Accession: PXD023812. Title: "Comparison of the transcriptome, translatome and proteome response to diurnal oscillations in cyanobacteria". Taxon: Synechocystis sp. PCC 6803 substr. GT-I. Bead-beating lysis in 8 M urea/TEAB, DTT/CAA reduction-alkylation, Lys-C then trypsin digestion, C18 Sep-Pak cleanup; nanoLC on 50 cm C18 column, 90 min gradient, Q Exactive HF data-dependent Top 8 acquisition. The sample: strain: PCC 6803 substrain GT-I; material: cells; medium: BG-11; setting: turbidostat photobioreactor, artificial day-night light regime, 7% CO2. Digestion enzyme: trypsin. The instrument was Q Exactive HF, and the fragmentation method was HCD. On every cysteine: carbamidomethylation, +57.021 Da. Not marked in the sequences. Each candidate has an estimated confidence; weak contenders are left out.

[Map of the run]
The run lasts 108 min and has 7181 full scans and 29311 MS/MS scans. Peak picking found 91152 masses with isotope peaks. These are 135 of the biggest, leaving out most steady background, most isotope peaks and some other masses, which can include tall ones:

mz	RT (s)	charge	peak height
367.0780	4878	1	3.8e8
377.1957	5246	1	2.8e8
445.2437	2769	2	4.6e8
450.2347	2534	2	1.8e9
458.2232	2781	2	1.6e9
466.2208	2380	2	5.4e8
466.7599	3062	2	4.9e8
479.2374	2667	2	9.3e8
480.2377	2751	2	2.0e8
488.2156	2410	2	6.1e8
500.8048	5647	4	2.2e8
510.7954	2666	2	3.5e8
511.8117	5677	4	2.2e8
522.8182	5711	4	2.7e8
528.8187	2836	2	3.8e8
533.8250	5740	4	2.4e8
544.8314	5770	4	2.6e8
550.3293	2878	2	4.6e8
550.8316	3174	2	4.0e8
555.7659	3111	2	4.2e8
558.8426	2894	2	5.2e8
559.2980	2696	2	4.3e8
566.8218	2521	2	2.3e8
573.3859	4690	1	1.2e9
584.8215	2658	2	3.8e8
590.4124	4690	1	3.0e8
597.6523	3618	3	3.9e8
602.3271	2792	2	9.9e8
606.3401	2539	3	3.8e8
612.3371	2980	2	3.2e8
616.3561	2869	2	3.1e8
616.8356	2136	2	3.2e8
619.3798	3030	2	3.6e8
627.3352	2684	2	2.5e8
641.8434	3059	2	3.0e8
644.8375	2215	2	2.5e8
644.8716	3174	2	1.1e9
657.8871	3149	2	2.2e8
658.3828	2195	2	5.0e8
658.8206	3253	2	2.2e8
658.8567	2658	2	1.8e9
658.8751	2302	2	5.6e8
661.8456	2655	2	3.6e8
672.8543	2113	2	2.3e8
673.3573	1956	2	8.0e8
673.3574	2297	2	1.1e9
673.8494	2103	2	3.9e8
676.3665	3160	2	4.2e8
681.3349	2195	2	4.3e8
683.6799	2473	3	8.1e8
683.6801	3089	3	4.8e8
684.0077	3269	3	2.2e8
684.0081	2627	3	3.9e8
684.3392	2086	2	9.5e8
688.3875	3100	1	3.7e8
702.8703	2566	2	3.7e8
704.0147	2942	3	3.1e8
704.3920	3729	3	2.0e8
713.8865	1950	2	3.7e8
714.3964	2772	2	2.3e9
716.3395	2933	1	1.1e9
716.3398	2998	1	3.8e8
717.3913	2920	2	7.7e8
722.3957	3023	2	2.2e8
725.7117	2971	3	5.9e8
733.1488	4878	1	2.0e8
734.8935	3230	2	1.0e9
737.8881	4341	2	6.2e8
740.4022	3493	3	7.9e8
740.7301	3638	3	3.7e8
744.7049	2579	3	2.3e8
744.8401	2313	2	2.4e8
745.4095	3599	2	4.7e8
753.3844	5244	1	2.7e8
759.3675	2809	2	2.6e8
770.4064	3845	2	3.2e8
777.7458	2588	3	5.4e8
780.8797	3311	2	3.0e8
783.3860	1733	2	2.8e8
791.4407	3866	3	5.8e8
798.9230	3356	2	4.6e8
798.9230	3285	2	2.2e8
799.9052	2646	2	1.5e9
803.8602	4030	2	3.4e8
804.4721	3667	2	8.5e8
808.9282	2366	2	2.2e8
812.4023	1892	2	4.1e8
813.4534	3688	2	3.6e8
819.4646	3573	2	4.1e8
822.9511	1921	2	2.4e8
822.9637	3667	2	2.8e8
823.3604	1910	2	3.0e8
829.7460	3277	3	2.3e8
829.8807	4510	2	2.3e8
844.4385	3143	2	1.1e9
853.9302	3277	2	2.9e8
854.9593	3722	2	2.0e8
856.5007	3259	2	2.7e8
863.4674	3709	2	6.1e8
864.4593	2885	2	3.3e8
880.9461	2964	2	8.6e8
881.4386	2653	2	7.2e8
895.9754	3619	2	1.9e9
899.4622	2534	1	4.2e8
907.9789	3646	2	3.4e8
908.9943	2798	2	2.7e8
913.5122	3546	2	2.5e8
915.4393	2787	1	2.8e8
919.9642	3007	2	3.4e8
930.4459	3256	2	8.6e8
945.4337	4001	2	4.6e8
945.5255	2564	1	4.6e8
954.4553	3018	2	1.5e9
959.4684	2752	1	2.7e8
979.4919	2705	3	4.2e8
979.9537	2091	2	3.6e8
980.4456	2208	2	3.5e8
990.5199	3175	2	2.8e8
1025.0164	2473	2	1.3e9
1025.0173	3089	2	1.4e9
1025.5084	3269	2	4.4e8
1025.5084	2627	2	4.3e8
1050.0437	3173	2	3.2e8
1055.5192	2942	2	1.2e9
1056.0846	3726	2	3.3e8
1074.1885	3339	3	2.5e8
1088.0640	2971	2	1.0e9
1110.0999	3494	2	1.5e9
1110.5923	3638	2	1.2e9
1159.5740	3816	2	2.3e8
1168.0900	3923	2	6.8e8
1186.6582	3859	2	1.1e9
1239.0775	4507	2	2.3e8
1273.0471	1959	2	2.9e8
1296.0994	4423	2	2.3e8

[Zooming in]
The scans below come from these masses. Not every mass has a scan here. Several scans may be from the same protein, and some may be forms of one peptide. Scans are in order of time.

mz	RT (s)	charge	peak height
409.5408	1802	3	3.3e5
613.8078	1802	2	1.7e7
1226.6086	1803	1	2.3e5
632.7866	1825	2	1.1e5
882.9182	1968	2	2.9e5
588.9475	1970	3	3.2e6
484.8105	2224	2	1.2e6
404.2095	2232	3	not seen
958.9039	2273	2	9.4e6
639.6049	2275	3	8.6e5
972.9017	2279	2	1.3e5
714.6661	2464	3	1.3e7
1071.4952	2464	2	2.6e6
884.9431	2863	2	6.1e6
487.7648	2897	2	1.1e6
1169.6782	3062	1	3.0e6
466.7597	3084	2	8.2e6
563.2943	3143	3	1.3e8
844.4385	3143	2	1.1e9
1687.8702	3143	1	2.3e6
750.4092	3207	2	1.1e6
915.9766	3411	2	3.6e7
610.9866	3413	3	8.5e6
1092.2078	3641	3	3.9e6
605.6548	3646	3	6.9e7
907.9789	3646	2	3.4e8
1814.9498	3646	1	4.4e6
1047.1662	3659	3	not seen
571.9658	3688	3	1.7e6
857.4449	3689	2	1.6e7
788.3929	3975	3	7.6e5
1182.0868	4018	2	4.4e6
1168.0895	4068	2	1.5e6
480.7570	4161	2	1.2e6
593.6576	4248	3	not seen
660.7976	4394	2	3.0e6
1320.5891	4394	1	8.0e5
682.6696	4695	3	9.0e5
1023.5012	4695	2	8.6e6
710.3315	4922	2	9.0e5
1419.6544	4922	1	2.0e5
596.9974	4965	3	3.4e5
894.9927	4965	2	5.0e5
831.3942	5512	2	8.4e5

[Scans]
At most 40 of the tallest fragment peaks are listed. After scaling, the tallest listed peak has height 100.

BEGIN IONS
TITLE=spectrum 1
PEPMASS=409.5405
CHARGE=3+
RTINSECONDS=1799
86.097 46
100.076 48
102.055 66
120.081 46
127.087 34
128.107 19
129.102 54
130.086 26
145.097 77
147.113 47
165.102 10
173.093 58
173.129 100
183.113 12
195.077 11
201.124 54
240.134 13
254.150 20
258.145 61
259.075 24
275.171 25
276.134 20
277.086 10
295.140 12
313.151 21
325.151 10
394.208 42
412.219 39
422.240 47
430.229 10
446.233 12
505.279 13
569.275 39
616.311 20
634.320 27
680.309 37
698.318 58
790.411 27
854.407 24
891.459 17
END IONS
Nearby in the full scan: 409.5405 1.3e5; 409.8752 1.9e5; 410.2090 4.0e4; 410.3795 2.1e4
Putative IDs:
#1 ATVTGVEM[+15.9949]FQK: 99%
Matched peaks:
102.055,immonium E
120.081,immonium F
129.102,y1-H2O+
130.086,y1-NH3+
145.097,a2+
147.113,y1+
173.093,b2+
173.129,TV-CO internal
183.113,TV-H2O internal
201.124,TV internal
254.150,b3-H2O+
258.145,y2-NH3+
259.075,EM[+15.9949]-H2O internal
275.171,y2+
276.134,FQ internal
277.086,EM[+15.9949] internal
412.219,b5-H2O+
422.240,y3+
430.229,b5+
505.279,y4-CH4SO+
569.275,y4+
634.320,y5-CH4SO+
680.309,y5-H2O+
698.318,y5+
790.411,y7-CH4SO+
854.407,y7+
891.459,y8-CH4SO+

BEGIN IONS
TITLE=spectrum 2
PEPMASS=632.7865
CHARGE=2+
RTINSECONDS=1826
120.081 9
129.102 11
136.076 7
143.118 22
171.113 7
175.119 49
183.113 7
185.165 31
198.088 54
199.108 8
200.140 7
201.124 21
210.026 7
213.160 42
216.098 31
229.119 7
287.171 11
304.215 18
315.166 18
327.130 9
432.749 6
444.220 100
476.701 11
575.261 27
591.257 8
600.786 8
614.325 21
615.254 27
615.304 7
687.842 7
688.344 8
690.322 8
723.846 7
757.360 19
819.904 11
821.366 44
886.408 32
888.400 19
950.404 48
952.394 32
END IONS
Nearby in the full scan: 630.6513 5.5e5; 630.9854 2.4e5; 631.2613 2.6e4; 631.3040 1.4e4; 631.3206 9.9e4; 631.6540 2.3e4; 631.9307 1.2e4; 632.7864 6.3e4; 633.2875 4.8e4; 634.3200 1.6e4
Putative IDs:
#1 GSAVEMVM[+15.9949]PGDR: 80%
#2 GSAVEM[+15.9949]VMPGDR: 10%
Matched peaks, assuming the first:
143.118,AV-CO internal
171.113,AV internal
175.119,y1+
198.088,b3-H2O+
201.124,VE-CO internal
216.098,b3+
229.119,VE internal
287.171,a4+
315.166,b4+
444.220,y4+
591.257,y5+
600.786,parent-CH4SO++
690.322,y6+
757.360,b8-CH4SO+
886.408,y8-CH4SO+
950.404,y8+

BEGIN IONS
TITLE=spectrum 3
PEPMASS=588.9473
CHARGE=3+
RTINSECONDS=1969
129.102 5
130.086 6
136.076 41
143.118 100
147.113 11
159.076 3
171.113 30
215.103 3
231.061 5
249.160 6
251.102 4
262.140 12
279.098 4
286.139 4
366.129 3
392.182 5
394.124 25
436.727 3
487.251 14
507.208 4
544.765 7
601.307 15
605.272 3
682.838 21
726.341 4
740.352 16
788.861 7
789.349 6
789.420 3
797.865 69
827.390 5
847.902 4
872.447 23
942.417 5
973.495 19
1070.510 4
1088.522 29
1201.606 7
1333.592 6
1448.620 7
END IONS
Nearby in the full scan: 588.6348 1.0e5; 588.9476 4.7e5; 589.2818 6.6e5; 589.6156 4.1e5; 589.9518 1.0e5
Putative IDs:
#1 AVDDYIDTPEREVDK: 99%
Matched peaks:
129.102,y1-H2O+
130.086,y1-NH3+
136.076,immonium Y
143.118,a2+
147.113,y1+
171.113,b2+
215.103,VD internal
231.061,DD internal
251.102,DY-CO internal
262.140,y2+
279.098,DY internal
286.139,b3+
392.182,DYI internal
394.124,DDY internal
436.727,y7++
487.251,y8++
507.208,DDYI internal
544.765,y9++
601.307,y10++
682.838,y11++
726.341,PEREVD internal
740.352,y12++
788.861,y13-H2O++
789.349,y13-NH3++
797.865,y13++
872.447,y7+
973.495,y8+
1070.510,y9-H2O+
1088.522,y9+
1201.606,y10+

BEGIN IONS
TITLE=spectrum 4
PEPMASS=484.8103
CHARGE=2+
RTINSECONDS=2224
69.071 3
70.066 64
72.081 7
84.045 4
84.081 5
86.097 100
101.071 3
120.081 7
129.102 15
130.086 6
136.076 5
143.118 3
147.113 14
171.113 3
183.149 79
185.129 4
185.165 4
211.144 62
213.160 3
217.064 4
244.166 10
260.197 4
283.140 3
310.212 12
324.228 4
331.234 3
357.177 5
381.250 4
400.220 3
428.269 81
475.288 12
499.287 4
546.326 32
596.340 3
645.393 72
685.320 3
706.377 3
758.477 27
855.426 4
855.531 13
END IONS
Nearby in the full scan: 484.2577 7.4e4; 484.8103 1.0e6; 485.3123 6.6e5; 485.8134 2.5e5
Putative IDs:
#1 IPIVAGSALK: 99%
Matched peaks:
70.066,immonium P
72.081,immonium V
84.081,immonium K-NH3
86.097,immonium L/I
129.102,y1-H2O+
130.086,y1-NH3+
143.118,VA-CO internal
147.113,y1+
171.113,VA internal
183.149,a2+
185.129,AL internal
185.165,IV-CO internal
211.144,b2+
213.160,IV internal
260.197,y2+
310.212,PIV internal
324.228,b3+
331.234,y3+
381.250,PIVA internal
428.269,y9++
475.288,y5+
546.326,y6+
645.393,y7+
758.477,y8+
855.531,y9+

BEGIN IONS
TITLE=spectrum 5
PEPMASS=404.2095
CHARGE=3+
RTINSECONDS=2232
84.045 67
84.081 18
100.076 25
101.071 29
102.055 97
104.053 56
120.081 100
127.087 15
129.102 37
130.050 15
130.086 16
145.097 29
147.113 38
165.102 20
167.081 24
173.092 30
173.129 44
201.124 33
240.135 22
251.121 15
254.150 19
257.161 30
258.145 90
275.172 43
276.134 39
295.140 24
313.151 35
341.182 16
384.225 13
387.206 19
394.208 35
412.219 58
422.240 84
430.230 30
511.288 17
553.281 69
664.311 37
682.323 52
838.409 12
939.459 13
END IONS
Against scan 1, the neutral mass is about 15.99 Da lighter. The peaks in common include that scan's b2+, b5+, y1+, y2+ and y3+. Shifted by that mass: that scan's y4+ to 553.281, y5+ to 682.323, y7+ to 838.409.
Putative IDs:
#1 ATVTGVEMFQK: 99%
Matched peaks:
84.045,immonium E-H2O
84.081,immonium K-NH3
101.071,immonium Q
102.055,immonium E
104.053,immonium M
120.081,immonium F
129.102,y1-H2O+
130.086,y1-NH3+
145.097,a2+
147.113,y1+
173.092,b2+
173.129,TV-CO internal
201.124,TV internal
254.150,b3-H2O+
257.161,y2-H2O+
258.145,y2-NH3+
275.172,y2+
276.134,FQ internal
412.219,b5-H2O+
422.240,y3+
430.230,b5+
511.288,b6-H2O+
553.281,y4+
664.311,y5-H2O+
682.323,y5+
838.409,y7+
939.459,y8+

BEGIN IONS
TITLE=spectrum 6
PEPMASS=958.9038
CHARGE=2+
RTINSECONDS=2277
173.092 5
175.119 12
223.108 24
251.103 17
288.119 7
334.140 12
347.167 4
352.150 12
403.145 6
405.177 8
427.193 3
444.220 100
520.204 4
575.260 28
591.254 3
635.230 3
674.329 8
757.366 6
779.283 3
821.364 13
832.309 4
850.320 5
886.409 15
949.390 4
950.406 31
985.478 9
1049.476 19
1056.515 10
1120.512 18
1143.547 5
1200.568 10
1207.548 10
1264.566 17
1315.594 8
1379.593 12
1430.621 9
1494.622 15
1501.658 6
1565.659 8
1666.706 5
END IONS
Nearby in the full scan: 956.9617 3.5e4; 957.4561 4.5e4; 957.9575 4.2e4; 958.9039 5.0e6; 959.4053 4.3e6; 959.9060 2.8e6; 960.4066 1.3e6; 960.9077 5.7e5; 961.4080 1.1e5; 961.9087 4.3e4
Putative IDs:
#1 SYTADDGSAVEM[+15.9949]VMPGDR: 98%
Matched peaks:
173.092,TA internal
175.119,y1+
223.108,a2+
251.103,b2+
288.119,TAD internal
334.140,b3-H2O+
347.167,y3+
352.150,b3+
403.145,TADD internal
405.177,b4-H2O+
427.193,y4-NH3+
444.220,y4+
520.204,b5-H2O+
575.260,y5+
635.230,b6-H2O+
674.329,y6+
757.366,y7-CH4SO+
779.283,b8-H2O+
821.364,y7+
850.320,b9-H2O+
886.409,y8-CH4SO+
949.390,b10-H2O+
950.406,y8+
985.478,y9-CH4SO+
1049.476,y9+
1056.515,y10-CH4SO+
1120.512,y10+
1143.547,y11-CH4SO+
1200.568,y12-CH4SO+
1207.548,y11+
1264.566,y12+
1315.594,y13-CH4SO+
1379.593,y13+
1430.621,y14-CH4SO+
1494.622,y14+
1501.658,y15-CH4SO+
1565.659,y15+
1666.706,y16+

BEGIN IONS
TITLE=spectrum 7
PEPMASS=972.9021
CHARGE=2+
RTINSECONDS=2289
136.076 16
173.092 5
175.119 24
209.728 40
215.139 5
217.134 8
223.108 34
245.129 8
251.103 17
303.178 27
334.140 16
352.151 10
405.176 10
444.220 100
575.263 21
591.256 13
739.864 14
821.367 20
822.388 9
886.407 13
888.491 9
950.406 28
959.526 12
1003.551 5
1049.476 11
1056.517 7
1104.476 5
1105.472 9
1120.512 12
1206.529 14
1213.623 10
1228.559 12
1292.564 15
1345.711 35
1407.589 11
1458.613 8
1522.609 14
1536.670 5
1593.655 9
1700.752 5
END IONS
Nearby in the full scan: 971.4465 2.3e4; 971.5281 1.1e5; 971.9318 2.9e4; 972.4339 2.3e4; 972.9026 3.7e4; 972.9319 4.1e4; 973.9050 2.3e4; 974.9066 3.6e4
Putative IDs:
#1 SYTADDGS[+27.9949]AVEMVM[+15.9949]PGDR: 45%
#2 SYTADDGS[+27.9949]AVEM[+15.9949]VMPGDR: 45%
Matched peaks, assuming the first:
136.076,immonium Y
173.092,TA internal
175.119,y1+
223.108,a2+
251.103,b2+
334.140,b3-H2O+
352.151,b3+
405.176,b4-H2O+
444.220,y4+
591.256,y5+
821.367,y7+
886.407,y8-CH4SO+
950.406,y8+
1049.476,y9+
1056.517,y10-CH4SO+
1120.512,y10+
1228.559,y12-CH4SO+
1292.564,y12+
1407.589,y13+
1458.613,y14-CH4SO+
1522.609,y14+
1593.655,y15+

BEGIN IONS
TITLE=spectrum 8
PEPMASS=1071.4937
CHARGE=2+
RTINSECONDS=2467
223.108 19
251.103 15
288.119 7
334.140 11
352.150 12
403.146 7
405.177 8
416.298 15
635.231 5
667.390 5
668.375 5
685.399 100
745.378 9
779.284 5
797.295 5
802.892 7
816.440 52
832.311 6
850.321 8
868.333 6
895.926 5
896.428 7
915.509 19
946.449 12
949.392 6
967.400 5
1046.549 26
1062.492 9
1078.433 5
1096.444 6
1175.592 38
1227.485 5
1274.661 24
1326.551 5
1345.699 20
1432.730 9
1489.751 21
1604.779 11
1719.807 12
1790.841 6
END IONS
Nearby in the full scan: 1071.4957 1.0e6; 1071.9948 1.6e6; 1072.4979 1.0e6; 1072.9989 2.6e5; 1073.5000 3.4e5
Relative to scan 6, the neutral mass is about 225.18 Da heavier. The peaks in common include scan 6's b2+ and b3+. Shifted by that mass: that scan's y7+ to 1046.549 (y9+ here), y8+ to 1175.592 (y10+ here), y9+ to 1274.661 (y11+ here), y10+ to 1345.699 (y12+ here), y11+ to 1432.730 (y13+ here).
Putative IDs:
#1 SYTADDGSAVEMVMPGDRIK: 99%
Matched peaks:
223.108,a2+
251.103,b2+
288.119,TAD internal
334.140,b3-H2O+
352.150,b3+
403.146,TADD internal
405.177,b4-H2O+
416.298,y3+
635.231,b6-H2O+
667.390,y6-H2O+
668.375,y6-NH3+
685.399,y6+
745.378,y14++
779.284,b8-H2O+
797.295,b8+
802.892,y15++
816.440,y7+
850.321,b9-H2O+
868.333,b9+
895.926,y17++
896.428,y17++ iso1
915.509,y8+
946.449,y18++
949.392,b10-H2O+
967.400,b10+
1046.549,y9+
1062.492,parent-H2O++
1078.433,b11-H2O+
1096.444,b11+
1175.592,y10+
1227.485,b12+
1274.661,y11+
1326.551,b13+
1345.699,y12+
1432.730,y13+
1489.751,y14+
1604.779,y15+
1719.807,y16+
1790.841,y17+

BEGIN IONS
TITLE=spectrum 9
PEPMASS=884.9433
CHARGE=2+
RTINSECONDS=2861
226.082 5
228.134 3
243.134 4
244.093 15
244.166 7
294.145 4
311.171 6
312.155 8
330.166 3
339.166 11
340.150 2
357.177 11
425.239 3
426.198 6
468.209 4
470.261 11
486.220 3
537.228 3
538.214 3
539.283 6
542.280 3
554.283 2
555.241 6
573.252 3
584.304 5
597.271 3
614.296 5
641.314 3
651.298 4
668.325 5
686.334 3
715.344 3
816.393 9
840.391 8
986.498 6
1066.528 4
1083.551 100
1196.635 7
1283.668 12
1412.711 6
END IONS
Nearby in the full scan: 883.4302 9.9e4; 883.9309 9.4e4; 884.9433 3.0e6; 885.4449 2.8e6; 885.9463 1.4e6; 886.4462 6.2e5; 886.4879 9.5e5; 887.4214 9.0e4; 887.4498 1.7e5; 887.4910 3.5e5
Putative IDs:
#1 ENLESLPGITMNPEPK: 99%
Matched peaks:
226.082,b2-H2O+
228.134,NL internal
243.134,LE internal
244.093,b2+
244.166,y2+
312.155,LES-H2O internal
330.166,LES internal
339.166,b3-H2O+
340.150,b3-NH3+
357.177,b3+
468.209,b4-H2O+
470.261,y4+
486.220,b4+
542.280,y10++
555.241,b5-H2O+
573.252,b5+
584.304,y5+
614.296,PGITMN internal
668.325,b6-H2O+
686.334,b6+
715.344,y6+
816.393,y7+
986.498,y9+
1066.528,y10-NH3+
1083.551,y10+
1196.635,y11+
1283.668,y12+
1412.711,y13+

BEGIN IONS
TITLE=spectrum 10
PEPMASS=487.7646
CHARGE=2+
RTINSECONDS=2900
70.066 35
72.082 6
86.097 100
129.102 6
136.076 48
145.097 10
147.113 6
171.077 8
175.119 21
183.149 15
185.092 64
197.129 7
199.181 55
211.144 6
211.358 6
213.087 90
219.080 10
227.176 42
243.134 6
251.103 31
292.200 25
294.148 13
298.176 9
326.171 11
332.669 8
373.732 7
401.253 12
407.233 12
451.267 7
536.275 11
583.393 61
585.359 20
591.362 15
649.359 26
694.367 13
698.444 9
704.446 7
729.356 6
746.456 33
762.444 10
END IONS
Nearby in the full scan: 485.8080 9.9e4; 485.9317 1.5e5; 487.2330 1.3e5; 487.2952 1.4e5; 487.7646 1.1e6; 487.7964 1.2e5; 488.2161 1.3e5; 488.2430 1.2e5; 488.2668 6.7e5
Putative IDs:
#1 [+26.0157]-DAILELM[+15.9949]K: 85%
Matched peaks:
86.097,immonium L/I
129.102,y1-H2O+
147.113,y1+
185.092,a2+
213.087,b2+
294.148,y2+
298.176,a3+
326.171,b3+
407.233,y3+
536.275,y4+
585.359,y5-CH4SO+
649.359,y5+
698.444,y6-CH4SO+
762.444,y6+

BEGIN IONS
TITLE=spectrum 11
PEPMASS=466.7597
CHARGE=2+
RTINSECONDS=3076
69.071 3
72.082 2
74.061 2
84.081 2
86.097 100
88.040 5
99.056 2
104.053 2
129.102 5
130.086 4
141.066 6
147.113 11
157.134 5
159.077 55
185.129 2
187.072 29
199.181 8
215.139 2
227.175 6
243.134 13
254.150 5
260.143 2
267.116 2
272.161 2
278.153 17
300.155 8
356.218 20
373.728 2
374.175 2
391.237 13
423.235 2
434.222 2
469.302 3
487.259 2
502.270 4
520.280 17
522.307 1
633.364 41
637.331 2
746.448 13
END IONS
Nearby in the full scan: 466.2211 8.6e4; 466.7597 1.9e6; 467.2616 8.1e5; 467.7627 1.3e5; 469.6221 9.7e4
Putative IDs:
#1 DAILELMK: 99%
Matched peaks:
84.081,immonium K-NH3
86.097,immonium L/I
88.040,a1+
104.053,immonium M
129.102,y1-H2O+
130.086,y1-NH3+
147.113,y1+
157.134,AI-CO internal
159.077,a2+
185.129,AI internal
187.072,b2+
199.181,IL-CO internal
215.139,LE-CO internal
227.175,IL internal
243.134,LE internal
260.143,y2-H2O+
272.161,a3+
278.153,y2+
300.155,b3+
356.218,ILE internal
373.728,y6++
374.175,ELM internal
391.237,y3+
469.302,ILEL internal
487.259,LELM internal
502.270,y4-H2O+
520.280,y4+
633.364,y5+
746.448,y6+

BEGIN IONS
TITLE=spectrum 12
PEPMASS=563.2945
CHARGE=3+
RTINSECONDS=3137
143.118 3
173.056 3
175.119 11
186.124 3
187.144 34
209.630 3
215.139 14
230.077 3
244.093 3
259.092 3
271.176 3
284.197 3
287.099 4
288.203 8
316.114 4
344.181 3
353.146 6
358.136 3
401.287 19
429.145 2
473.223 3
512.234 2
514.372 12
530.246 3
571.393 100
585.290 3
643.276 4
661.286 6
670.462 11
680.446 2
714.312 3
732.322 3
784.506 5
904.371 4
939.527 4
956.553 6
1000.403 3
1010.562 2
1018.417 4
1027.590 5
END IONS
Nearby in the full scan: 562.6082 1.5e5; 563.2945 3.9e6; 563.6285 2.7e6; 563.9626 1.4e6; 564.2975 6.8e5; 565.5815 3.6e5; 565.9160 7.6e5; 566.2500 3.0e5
Putative IDs:
#1 TLEEGMAGDNVGLLLR: 99%
Matched peaks:
173.056,GD internal
175.119,y1+
187.144,a2+
215.139,b2+
230.077,DN internal
244.093,AGD internal
259.092,EE internal
271.176,y2-NH3+
284.197,GLL internal
287.099,GDN internal
288.203,y2+
316.114,EEG internal
344.181,b3+
358.136,AGDN internal
401.287,y3+
473.223,b4+
512.234,b5-H2O+
514.372,y4+
530.246,b5+
571.393,y5+
643.276,b6-H2O+
661.286,b6+
670.462,y6+
714.312,b7-H2O+
732.322,b7+
784.506,y7+
904.371,b9+
939.527,y9-NH3+
956.553,y9+
1000.403,b10-H2O+
1010.562,y10-NH3+
1018.417,b10+
1027.590,y10+

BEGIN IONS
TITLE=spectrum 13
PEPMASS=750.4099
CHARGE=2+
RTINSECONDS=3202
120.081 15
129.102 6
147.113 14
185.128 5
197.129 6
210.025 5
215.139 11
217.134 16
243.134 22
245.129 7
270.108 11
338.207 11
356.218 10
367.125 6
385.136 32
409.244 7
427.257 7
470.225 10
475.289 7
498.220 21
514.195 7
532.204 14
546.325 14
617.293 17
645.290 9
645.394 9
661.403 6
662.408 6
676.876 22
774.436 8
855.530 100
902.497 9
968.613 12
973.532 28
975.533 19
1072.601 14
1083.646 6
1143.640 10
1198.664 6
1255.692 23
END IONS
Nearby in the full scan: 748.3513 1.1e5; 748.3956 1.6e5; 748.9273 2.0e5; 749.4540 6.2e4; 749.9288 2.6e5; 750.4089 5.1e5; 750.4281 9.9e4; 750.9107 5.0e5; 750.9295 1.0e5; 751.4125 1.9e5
Compared with scan 4, the neutral mass is about 531.20 Da heavier. Shared peaks include scan 4's y1+, y5+, y6+, y7+ and y9+.
Putative IDs:
#1 FPGDDIPIVAGSALK: 99%
Matched peaks:
120.081,immonium F
129.102,y1-H2O+
147.113,y1+
185.128,AL internal
217.134,a2+
245.129,b2+
270.108,PGD internal
385.136,PGDD internal
475.289,y5+
498.220,PGDDI internal
514.195,b5-H2O+
532.204,b5+
546.325,y6+
617.293,a6+
645.290,b6+
645.394,y7+
676.876,y14++
855.530,y9+
968.613,y10+
1083.646,y11+
1198.664,y12+
1255.692,y13+

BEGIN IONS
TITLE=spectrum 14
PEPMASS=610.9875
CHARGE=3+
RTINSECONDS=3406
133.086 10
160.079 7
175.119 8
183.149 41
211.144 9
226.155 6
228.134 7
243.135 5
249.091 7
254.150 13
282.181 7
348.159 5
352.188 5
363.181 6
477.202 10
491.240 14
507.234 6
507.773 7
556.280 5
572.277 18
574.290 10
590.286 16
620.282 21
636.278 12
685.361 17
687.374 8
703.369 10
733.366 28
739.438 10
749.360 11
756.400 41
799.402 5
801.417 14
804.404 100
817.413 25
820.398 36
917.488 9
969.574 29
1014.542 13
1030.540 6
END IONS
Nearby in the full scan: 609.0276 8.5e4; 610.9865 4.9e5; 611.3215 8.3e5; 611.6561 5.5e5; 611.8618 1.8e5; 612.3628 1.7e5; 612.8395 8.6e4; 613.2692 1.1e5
Putative IDs:
#1 M[+15.9949]TVELINPIAIEQGMR: 99%
Matched peaks:
175.119,y1+
183.149,PI-CO internal
211.144,PI internal
228.134,IN internal
243.135,EL internal
249.091,b2+
282.181,PIA internal
348.159,b3+
363.181,y3+
477.202,b4+
491.240,y4+
507.773,y9++
556.280,y10-NH3++
572.277,b5-H2O+
590.286,b5+
620.282,y5+
685.361,b6-H2O+
703.369,b6+
733.366,y6+
799.402,b7-H2O+
804.404,y7+
817.413,b7+
917.488,y8+
1014.542,y9+

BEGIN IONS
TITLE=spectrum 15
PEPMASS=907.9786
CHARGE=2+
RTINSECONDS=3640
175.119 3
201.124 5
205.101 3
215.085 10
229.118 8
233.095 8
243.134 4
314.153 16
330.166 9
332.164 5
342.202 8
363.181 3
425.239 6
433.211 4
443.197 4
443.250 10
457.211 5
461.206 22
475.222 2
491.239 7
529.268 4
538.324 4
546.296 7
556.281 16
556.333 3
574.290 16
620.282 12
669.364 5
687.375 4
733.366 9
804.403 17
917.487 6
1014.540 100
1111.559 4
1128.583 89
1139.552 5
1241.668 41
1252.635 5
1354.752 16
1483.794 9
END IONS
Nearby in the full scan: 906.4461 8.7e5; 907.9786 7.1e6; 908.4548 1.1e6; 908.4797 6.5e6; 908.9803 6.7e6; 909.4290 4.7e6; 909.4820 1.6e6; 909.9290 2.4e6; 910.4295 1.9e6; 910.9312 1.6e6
Relative to scan 14, this peptide measures about 16.00 Da lighter. Recurring here: scan 14's y1+, y3+, y4+, y5+, y6+, y7+, y8+ and y9+. Moved by the same mass: that scan's b2+ to 233.095, b3+ to 332.164, b4+ to 461.206, b5+ to 574.290, b6+ to 687.375.
Putative IDs:
#1 MTVELINPIAIEQGMR: 99%
Matched peaks:
175.119,y1+
201.124,TV internal
205.101,a2+
215.085,b2-H2O+
229.118,VE internal
233.095,b2+
243.134,EL internal
314.153,b3-H2O+
330.166,TVE internal
332.164,b3+
342.202,VEL internal
363.181,y3+
433.211,a4+
443.197,b4-H2O+
443.250,TVEL internal
461.206,b4+
491.239,y4+
546.296,a5+
556.281,b5-H2O+
574.290,b5+
620.282,y5+
669.364,b6-H2O+
687.375,b6+
733.366,y6+
804.403,y7+
917.487,y8+
1014.540,y9+
1111.559,y10-NH3+
1128.583,y10+
1241.668,y11+
1354.752,y12+
1483.794,y13+

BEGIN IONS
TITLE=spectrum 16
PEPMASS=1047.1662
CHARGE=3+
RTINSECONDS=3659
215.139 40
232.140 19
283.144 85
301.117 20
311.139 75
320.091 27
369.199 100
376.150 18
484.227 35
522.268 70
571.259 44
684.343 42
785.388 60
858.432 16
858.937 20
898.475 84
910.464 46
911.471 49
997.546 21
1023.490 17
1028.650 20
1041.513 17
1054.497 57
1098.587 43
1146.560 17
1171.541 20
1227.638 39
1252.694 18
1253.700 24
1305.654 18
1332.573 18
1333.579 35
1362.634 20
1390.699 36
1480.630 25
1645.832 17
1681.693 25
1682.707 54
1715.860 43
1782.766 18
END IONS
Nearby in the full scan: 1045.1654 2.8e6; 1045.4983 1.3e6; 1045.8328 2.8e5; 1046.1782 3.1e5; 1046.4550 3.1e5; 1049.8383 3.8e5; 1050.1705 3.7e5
Putative IDs:
#1 TLTTGEGGMFVTNDPDLYETVLTLSN[+0.9840]HGR: 99%
Matched peaks:
215.139,b2+
232.140,y2+
369.199,y3+
484.227,y4+
571.259,y5+
684.343,y6+
785.388,y7+
858.432,y15++
858.937,y15++ iso1
898.475,y8+
997.546,y9+
1023.490,y18++
1098.587,y10+
1146.560,y20++
1227.638,y11+
1390.699,y12+
1715.860,y15+

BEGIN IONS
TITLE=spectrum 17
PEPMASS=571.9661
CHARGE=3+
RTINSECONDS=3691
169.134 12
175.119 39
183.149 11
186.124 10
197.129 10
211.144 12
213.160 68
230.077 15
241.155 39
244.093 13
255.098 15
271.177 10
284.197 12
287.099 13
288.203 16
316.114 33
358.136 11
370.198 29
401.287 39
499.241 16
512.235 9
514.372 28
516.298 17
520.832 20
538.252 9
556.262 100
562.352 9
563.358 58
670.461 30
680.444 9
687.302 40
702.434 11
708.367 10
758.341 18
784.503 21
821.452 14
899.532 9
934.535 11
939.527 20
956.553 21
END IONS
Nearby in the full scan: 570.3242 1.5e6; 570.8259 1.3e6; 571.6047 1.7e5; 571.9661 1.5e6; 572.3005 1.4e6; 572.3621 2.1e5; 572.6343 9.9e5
Relative to scan 12, this peptide measures about 26.01 Da heavier. Shared peaks include scan 12's y1+, y2+, y3+, y4+, y6+, y7+ and y9+. Shifted by that mass: scan 12's b2+ to 241.155, b3+ to 370.198, b4+ to 499.241, b5+ to 556.262, b6+ to 687.302.
Putative IDs:
#1 [+26.0157]-TLEEGMAGDNVGLLLR: 90%
Matched peaks:
175.119,y1+
213.160,a2+
230.077,DN internal
241.155,b2+
244.093,AGD internal
271.177,y2-NH3+
284.197,GLL internal
287.099,GDN internal
288.203,y2+
316.114,EEG internal
358.136,AGDN internal
370.198,b3+
401.287,y3+
499.241,b4+
514.372,y4+
538.252,b5-H2O+
556.262,b5+
670.461,y6+
687.302,b6+
758.341,b7+
784.503,y7+
899.532,y8+
939.527,y9-NH3+
956.553,y9+

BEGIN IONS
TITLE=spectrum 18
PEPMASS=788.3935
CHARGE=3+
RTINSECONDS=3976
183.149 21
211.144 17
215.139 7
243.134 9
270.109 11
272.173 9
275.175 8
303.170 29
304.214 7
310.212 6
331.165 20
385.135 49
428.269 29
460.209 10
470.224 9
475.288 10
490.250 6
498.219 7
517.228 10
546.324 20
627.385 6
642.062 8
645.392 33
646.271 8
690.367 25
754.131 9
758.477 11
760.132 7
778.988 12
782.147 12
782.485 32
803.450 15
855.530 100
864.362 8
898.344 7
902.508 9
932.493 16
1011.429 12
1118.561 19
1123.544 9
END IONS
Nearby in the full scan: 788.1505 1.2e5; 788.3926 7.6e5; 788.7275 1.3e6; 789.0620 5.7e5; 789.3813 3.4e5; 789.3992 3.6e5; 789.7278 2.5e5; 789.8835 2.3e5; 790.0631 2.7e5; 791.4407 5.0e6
Putative IDs:
#1 ELLS[+27.9949]DYDFPGDDIPIVAGSALK: 35%
Matched peaks:
215.139,a2+
243.134,b2+
270.109,PGD internal
310.212,PIV internal
385.135,PGDD internal
428.269,y9++
475.288,y5+
498.219,PGDDI internal
546.324,y6+
627.385,y7-H2O+
645.392,y7+
758.477,y8+
855.530,y9+
864.362,b7+
1011.429,b8+

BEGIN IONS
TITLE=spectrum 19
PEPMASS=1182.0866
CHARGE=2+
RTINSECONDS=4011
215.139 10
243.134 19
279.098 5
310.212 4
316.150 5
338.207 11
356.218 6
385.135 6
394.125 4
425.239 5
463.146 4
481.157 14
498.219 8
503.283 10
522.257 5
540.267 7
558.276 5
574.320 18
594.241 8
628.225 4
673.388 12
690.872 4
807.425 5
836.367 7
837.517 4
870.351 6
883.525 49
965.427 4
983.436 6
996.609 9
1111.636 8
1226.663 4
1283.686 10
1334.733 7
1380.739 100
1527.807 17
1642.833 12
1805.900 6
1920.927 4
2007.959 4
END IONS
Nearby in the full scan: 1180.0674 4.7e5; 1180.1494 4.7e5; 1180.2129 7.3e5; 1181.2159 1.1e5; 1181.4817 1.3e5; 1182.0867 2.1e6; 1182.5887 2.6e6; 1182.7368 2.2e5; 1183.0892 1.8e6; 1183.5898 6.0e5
Putative IDs:
#1 ELLSDYDFPGDDIPIVAGS[+27.9949]ALK: 85%
Matched peaks:
215.139,a2+
243.134,b2+
279.098,DY internal
310.212,PIV internal
316.150,LSD internal
338.207,b3-H2O+
356.218,b3+
385.135,PGDD internal
394.125,DYD internal
425.239,b4-H2O+
481.157,SDYD internal
498.219,PGDDI internal
503.283,y5+
540.267,b5-H2O+
558.276,b5+
574.320,y6+
673.388,y7+
690.872,y14++
836.367,b7+
883.525,y9+
965.427,b8-H2O+
983.436,b8+
996.609,y10+
1111.636,y11+
1226.663,y12+
1283.686,y13+
1380.739,y14+
1527.807,y15+
1642.833,y16+
1805.900,y17+
1920.927,y18+
2007.959,y19+

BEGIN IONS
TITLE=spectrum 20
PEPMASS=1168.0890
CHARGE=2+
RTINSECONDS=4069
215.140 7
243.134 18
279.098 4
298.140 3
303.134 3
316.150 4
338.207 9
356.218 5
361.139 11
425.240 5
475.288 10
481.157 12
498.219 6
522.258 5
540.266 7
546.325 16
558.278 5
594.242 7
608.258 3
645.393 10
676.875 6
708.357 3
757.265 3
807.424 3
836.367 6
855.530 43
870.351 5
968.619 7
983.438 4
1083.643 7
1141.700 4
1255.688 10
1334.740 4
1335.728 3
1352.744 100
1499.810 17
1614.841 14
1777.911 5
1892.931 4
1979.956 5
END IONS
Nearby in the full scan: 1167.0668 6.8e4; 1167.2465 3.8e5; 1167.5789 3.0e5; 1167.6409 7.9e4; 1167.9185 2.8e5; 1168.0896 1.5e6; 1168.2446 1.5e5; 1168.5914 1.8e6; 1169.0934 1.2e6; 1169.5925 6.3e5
Relative to scan 19, the neutral mass is about 28.00 Da lighter. Shared peaks include that scan's b2+, b3+, b5+, b7+ and b8+. Moved by the same mass: that scan's y5+ to 475.288, y6+ to 546.325, y7+ to 645.393, y9+ to 855.530, y10+ to 968.619.
Putative IDs:
#1 ELLSDYDFPGDDIPIVAGSALK: 99%
Matched peaks:
215.140,a2+
243.134,b2+
279.098,DY internal
298.140,LSD-H2O internal
316.150,LSD internal
338.207,b3-H2O+
356.218,b3+
425.240,b4-H2O+
475.288,y5+
481.157,SDYD internal
498.219,PGDDI internal
540.266,b5-H2O+
546.325,y6+
558.278,b5+
645.393,y7+
676.875,y14++
836.367,b7+
855.530,y9+
968.619,y10+
983.438,b8+
1083.643,y11+
1255.688,y13+
1334.740,y14-H2O+
1335.728,y14-NH3+
1352.744,y14+
1499.810,y15+
1614.841,y16+
1777.911,y17+
1892.931,y18+
1979.956,y19+

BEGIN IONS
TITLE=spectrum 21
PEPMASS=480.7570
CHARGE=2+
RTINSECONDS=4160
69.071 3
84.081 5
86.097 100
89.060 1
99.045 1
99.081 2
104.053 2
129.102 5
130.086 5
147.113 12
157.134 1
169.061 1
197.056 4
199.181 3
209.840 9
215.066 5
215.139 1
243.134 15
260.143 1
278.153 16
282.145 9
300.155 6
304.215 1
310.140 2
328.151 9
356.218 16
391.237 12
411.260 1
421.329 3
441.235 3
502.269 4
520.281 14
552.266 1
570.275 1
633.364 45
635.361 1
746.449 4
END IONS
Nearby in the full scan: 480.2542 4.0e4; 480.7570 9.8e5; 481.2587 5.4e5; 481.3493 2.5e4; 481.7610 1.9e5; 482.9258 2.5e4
Compared with scan 11, the neutral mass is about 27.99 Da heavier. The peaks in common include that scan's y1+, y2+, y3+, y4+, y5+ and y6+. Moved by the same mass: scan 11's b2+ to 215.066, b3+ to 328.151.
Putative IDs:
#1 [+27.9949]-DAILELMK: 80%
Matched peaks:
84.081,immonium K-NH3
86.097,immonium L/I
104.053,immonium M
129.102,y1-H2O+
130.086,y1-NH3+
147.113,y1+
197.056,b2-H2O+
215.066,b2+
215.139,LE-CO internal
243.134,LE internal
260.143,y2-H2O+
278.153,y2+
300.155,a3+
310.140,b3-H2O+
328.151,b3+
356.218,ILE internal
391.237,y3+
441.235,b4+
502.269,y4-H2O+
520.281,y4+
552.266,b5-H2O+
570.275,b5+
633.364,y5+
746.449,y6+

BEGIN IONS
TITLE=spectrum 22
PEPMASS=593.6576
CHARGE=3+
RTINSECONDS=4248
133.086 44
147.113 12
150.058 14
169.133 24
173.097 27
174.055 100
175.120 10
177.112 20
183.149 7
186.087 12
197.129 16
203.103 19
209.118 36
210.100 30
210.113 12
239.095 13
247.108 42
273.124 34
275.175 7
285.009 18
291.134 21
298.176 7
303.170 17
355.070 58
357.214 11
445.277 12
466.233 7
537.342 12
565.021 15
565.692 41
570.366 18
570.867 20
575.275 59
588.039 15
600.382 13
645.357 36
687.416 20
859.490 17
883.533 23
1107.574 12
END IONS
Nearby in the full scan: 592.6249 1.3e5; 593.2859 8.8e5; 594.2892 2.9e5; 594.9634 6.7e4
Putative IDs:
#1 TTLTAAITM[+15.9949]TLAELGGAK: 90%
Matched peaks:
147.113,y1+
203.103,b2+
275.175,y3+
298.176,b3-H2O+
445.277,y5+
645.357,y7+
859.490,y9+
1107.574,y11+

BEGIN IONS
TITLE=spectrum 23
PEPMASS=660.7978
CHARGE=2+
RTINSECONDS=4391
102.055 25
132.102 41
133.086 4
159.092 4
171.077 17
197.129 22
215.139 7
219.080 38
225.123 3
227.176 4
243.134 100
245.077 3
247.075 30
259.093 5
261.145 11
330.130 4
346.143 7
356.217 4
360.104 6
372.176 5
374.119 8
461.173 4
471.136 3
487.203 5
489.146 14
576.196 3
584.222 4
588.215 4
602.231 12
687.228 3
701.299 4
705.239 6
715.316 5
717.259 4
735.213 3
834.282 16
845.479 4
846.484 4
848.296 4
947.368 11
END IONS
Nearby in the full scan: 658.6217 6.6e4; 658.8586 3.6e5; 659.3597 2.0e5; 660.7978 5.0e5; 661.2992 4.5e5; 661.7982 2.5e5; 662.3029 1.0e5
Putative IDs:
#1 DMVDDEELLEL: 99%
Matched peaks:
102.055,immonium E
132.102,y1+
219.080,a2+
227.176,LL internal
243.134,y2-H2O+
245.077,DE internal
247.075,b2+
259.093,EE internal
261.145,y2+
330.130,VDD internal
346.143,b3+
356.217,y3-H2O+
360.104,DDE internal
372.176,EEL internal
374.119,DEE internal
461.173,b4+
487.203,DEEL internal
489.146,DDEE internal
576.196,b5+
687.228,b6-H2O+
705.239,b6+
834.282,b7+
947.368,b8+

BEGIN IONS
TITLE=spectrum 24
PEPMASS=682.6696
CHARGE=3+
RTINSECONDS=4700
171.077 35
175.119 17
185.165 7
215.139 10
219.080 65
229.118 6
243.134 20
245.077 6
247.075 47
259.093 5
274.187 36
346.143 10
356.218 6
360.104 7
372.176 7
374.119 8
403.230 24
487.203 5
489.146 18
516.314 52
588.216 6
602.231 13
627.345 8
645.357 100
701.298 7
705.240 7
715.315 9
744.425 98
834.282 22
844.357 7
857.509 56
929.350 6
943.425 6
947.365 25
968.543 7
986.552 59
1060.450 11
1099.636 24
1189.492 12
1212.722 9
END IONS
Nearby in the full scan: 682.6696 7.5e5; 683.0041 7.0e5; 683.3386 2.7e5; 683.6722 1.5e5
Against scan 23, this peptide measures about 725.41 Da heavier. Shared peaks include that scan's b2+, b3+, b6+, b7+ and b8+. Shifted by that mass: scan 23's y1+ to 857.509 (y7+ here), y2+ to 986.552 (y8+ here).
Putative IDs:
#1 DMVDDEELLELVELEVR: 99%
Matched peaks:
175.119,y1+
215.139,EL-CO internal
219.080,a2+
229.118,VE internal
243.134,EL internal
245.077,DE internal
247.075,b2+
259.093,EE internal
274.187,y2+
346.143,b3+
356.218,ELL internal
360.104,DDE internal
372.176,EEL internal
374.119,DEE internal
403.230,y3+
487.203,DEEL internal
489.146,DDEE internal
516.314,y4+
627.345,y5-H2O+
645.357,y5+
705.240,b6+
744.425,y6+
834.282,b7+
857.509,y7+
929.350,b8-H2O+
947.365,b8+
968.543,y8-H2O+
986.552,y8+
1060.450,b9+
1099.636,y9+
1189.492,b10+
1212.722,y10+

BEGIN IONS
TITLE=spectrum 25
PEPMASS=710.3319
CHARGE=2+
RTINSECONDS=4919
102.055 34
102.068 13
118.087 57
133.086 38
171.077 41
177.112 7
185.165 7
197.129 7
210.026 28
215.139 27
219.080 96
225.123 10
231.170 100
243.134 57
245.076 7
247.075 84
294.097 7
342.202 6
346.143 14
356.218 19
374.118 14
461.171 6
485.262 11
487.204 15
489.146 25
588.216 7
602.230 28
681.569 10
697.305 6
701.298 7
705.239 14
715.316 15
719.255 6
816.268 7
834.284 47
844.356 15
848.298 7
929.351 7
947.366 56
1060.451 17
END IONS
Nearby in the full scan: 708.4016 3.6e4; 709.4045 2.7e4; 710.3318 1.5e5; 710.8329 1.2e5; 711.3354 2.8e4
Against scan 23, the neutral mass is about 99.07 Da heavier. The peaks in common include that scan's b2+, b3+, b4+, b6+, b7+ and b8+. Shifted by that mass: that scan's y1+ to 231.170 (y2+ here).
Putative IDs:
#1 DMVDDEELLELV: 99%
Matched peaks:
102.055,immonium E
118.087,y1+
215.139,EL-CO internal
219.080,a2+
225.123,EL-H2O internal
231.170,y2+
243.134,EL internal
245.076,DE internal
247.075,b2+
342.202,y3-H2O+
346.143,b3+
356.218,ELL internal
374.118,DEE internal
461.171,b4+
485.262,EELL internal
487.204,DEEL internal
489.146,DDEE internal
705.239,b6+
816.268,b7-H2O+
834.284,b7+
929.351,b8-H2O+
947.366,b8+
1060.451,b9+

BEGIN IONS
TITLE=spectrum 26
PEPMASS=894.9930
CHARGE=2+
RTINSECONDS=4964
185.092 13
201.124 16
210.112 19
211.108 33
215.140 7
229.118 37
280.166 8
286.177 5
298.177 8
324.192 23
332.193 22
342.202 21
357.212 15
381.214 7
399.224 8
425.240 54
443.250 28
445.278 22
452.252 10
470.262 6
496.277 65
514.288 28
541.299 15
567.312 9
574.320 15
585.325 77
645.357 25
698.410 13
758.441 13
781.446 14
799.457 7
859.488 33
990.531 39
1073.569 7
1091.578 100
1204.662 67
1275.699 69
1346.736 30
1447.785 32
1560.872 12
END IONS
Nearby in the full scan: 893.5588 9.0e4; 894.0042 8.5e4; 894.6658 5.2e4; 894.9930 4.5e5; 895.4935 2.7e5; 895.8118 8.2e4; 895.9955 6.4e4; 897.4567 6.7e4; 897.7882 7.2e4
Relative to scan 22, this peptide measures about 10.02 Da heavier. The peaks in common include that scan's y5+, y7+ and y9+.
Putative IDs:
#1 [+26.0157]-TTLTAAITMTLAELGGAK: 85%
Matched peaks:
201.124,a2+
211.108,b2-H2O+
215.140,TL internal
229.118,b2+
286.177,LTA internal
324.192,b3-H2O+
332.193,y4+
342.202,b3+
357.212,LTAA internal
425.240,b4-H2O+
443.250,b4+
445.278,y5+
496.277,b5-H2O+
514.288,b5+
567.312,b6-H2O+
574.320,y6+
585.325,b6+
645.357,y7+
698.410,b7+
758.441,y8+
781.446,b8-H2O+
799.457,b8+
859.488,y9+
990.531,y10+
1073.569,y11-H2O+
1091.578,y11+
1204.662,y12+
1275.699,y13+
1346.736,y14+
1447.785,y15+
1560.872,y16+

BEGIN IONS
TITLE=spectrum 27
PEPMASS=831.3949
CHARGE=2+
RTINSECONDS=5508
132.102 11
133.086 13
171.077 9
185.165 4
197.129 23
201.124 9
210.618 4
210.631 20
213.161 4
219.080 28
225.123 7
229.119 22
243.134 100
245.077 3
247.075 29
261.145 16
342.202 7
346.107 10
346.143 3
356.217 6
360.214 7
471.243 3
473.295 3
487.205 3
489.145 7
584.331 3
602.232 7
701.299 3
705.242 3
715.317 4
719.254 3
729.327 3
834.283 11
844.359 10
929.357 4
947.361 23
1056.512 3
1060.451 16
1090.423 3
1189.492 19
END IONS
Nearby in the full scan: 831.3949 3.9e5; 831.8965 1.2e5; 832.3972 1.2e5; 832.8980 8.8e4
Against scan 25, the neutral mass is about 242.13 Da heavier. Recurring here: that scan's b2+, b3+, b6+, b7+, b8+ and b9+. Shifted by that mass: scan 25's y1+ to 360.214 (y3+ here), y2+ to 473.295 (y4+ here).
Putative IDs:
#1 DMVDDEELLELVEL: 99%
Matched peaks:
132.102,y1+
185.165,LV-CO internal
201.124,VE-CO internal
213.161,LV internal
219.080,a2+
229.119,VE internal
243.134,y2-H2O+
245.077,DE internal
247.075,b2+
261.145,y2+
342.202,y3-H2O+
346.143,b3+
356.217,ELL internal
360.214,y3+
471.243,ELVE internal
473.295,y4+
487.205,DEEL internal
489.145,DDEE internal
584.331,y5-H2O+
705.242,b6+
834.283,b7+
929.357,b8-H2O+
947.361,b8+
1060.451,b9+
1189.492,b10+

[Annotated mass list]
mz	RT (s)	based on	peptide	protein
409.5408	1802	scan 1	ATVTGVEM[+15.9949]FQK	tuf
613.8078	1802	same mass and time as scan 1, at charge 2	ATVTGVEM[+15.9949]FQK	tuf
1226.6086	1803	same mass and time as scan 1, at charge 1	ATVTGVEM[+15.9949]FQK	tuf
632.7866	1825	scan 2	GSAVEMVM[+15.9949]PGDR (site uncertain)	tuf
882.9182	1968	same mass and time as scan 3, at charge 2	AVDDYIDTPEREVDK	tuf
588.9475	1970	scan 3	AVDDYIDTPEREVDK	tuf
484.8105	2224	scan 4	IPIVAGSALK	tuf
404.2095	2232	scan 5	ATVTGVEMFQK	tuf
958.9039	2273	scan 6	SYTADDGSAVEM[+15.9949]VMPGDR	tuf
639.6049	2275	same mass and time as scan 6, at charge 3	SYTADDGSAVEM[+15.9949]VMPGDR	tuf
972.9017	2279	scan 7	SYTADDGS[+27.9949]AVEMVM[+15.9949]PGDR (site uncertain)	tuf
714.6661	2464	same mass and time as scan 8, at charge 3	SYTADDGSAVEMVMPGDRIK	tuf
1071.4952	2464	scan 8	SYTADDGSAVEMVMPGDRIK	tuf
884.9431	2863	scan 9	ENLESLPGITMNPEPK	rfbE
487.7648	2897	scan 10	[+26.0157]-DAILELM[+15.9949]K	tuf
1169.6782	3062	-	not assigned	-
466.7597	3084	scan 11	DAILELMK	tuf
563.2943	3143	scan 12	TLEEGMAGDNVGLLLR	tuf
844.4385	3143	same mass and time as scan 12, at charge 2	TLEEGMAGDNVGLLLR	tuf
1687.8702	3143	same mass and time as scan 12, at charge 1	TLEEGMAGDNVGLLLR	tuf
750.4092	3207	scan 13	FPGDDIPIVAGSALK	tuf
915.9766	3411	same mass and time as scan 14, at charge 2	M[+15.9949]TVELINPIAIEQGMR	tuf
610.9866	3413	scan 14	M[+15.9949]TVELINPIAIEQGMR	tuf
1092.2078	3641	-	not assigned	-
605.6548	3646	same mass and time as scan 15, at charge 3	MTVELINPIAIEQGMR	tuf
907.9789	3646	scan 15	MTVELINPIAIEQGMR	tuf
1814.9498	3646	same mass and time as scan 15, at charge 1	MTVELINPIAIEQGMR	tuf
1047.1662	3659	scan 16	TLTTGEGGMFVTNDPDLYETVLTLSN[+0.9840]HGR	rfbE
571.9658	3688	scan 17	[+26.0157]-TLEEGMAGDNVGLLLR	tuf
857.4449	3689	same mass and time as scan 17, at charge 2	[+26.0157]-TLEEGMAGDNVGLLLR	tuf
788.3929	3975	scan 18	ELLS[+27.9949]DYDFPGDDIPIVAGSALK (only a guess)	tuf, if the peptide is right
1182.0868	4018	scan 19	ELLSDYDFPGDDIPIVAGS[+27.9949]ALK	tuf
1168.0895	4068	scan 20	ELLSDYDFPGDDIPIVAGSALK	tuf
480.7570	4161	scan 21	[+27.9949]-DAILELMK (uncertain)	tuf, if the peptide is right
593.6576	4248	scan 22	TTLTAAITM[+15.9949]TLAELGGAK	tuf
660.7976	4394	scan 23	DMVDDEELLEL	tuf
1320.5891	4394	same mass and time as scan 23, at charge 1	DMVDDEELLEL	tuf
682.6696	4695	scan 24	DMVDDEELLELVELEVR	tuf
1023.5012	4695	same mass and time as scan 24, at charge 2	DMVDDEELLELVELEVR	tuf
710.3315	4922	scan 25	DMVDDEELLELV	tuf
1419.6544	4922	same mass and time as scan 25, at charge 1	DMVDDEELLELV	tuf
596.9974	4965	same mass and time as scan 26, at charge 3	[+26.0157]-TTLTAAITMTLAELGGAK	tuf
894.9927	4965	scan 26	[+26.0157]-TTLTAAITMTLAELGGAK	tuf
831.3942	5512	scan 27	DMVDDEELLELVEL	tuf

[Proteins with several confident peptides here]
- Scans 1, 2, 3, 4, 5, 6, 7, 8, 10, 11, 12, 13, 14, 15, 17, 19, 20, 22, 23, 24, 25, 26 and 27: 16 peptides of Elongation factor Tu (tuf, P74227). These scans cover residues 26-43, 139-177, 187-209, 254-280 and 344-379 of its 399 residues. Scans 18 and 21 may belong here too.
- Scans 9 and 16: 2 peptides of Perosamine synthetase (rfbE, P72893). These scans cover residues 186-214 and 264-279 of its 378 residues.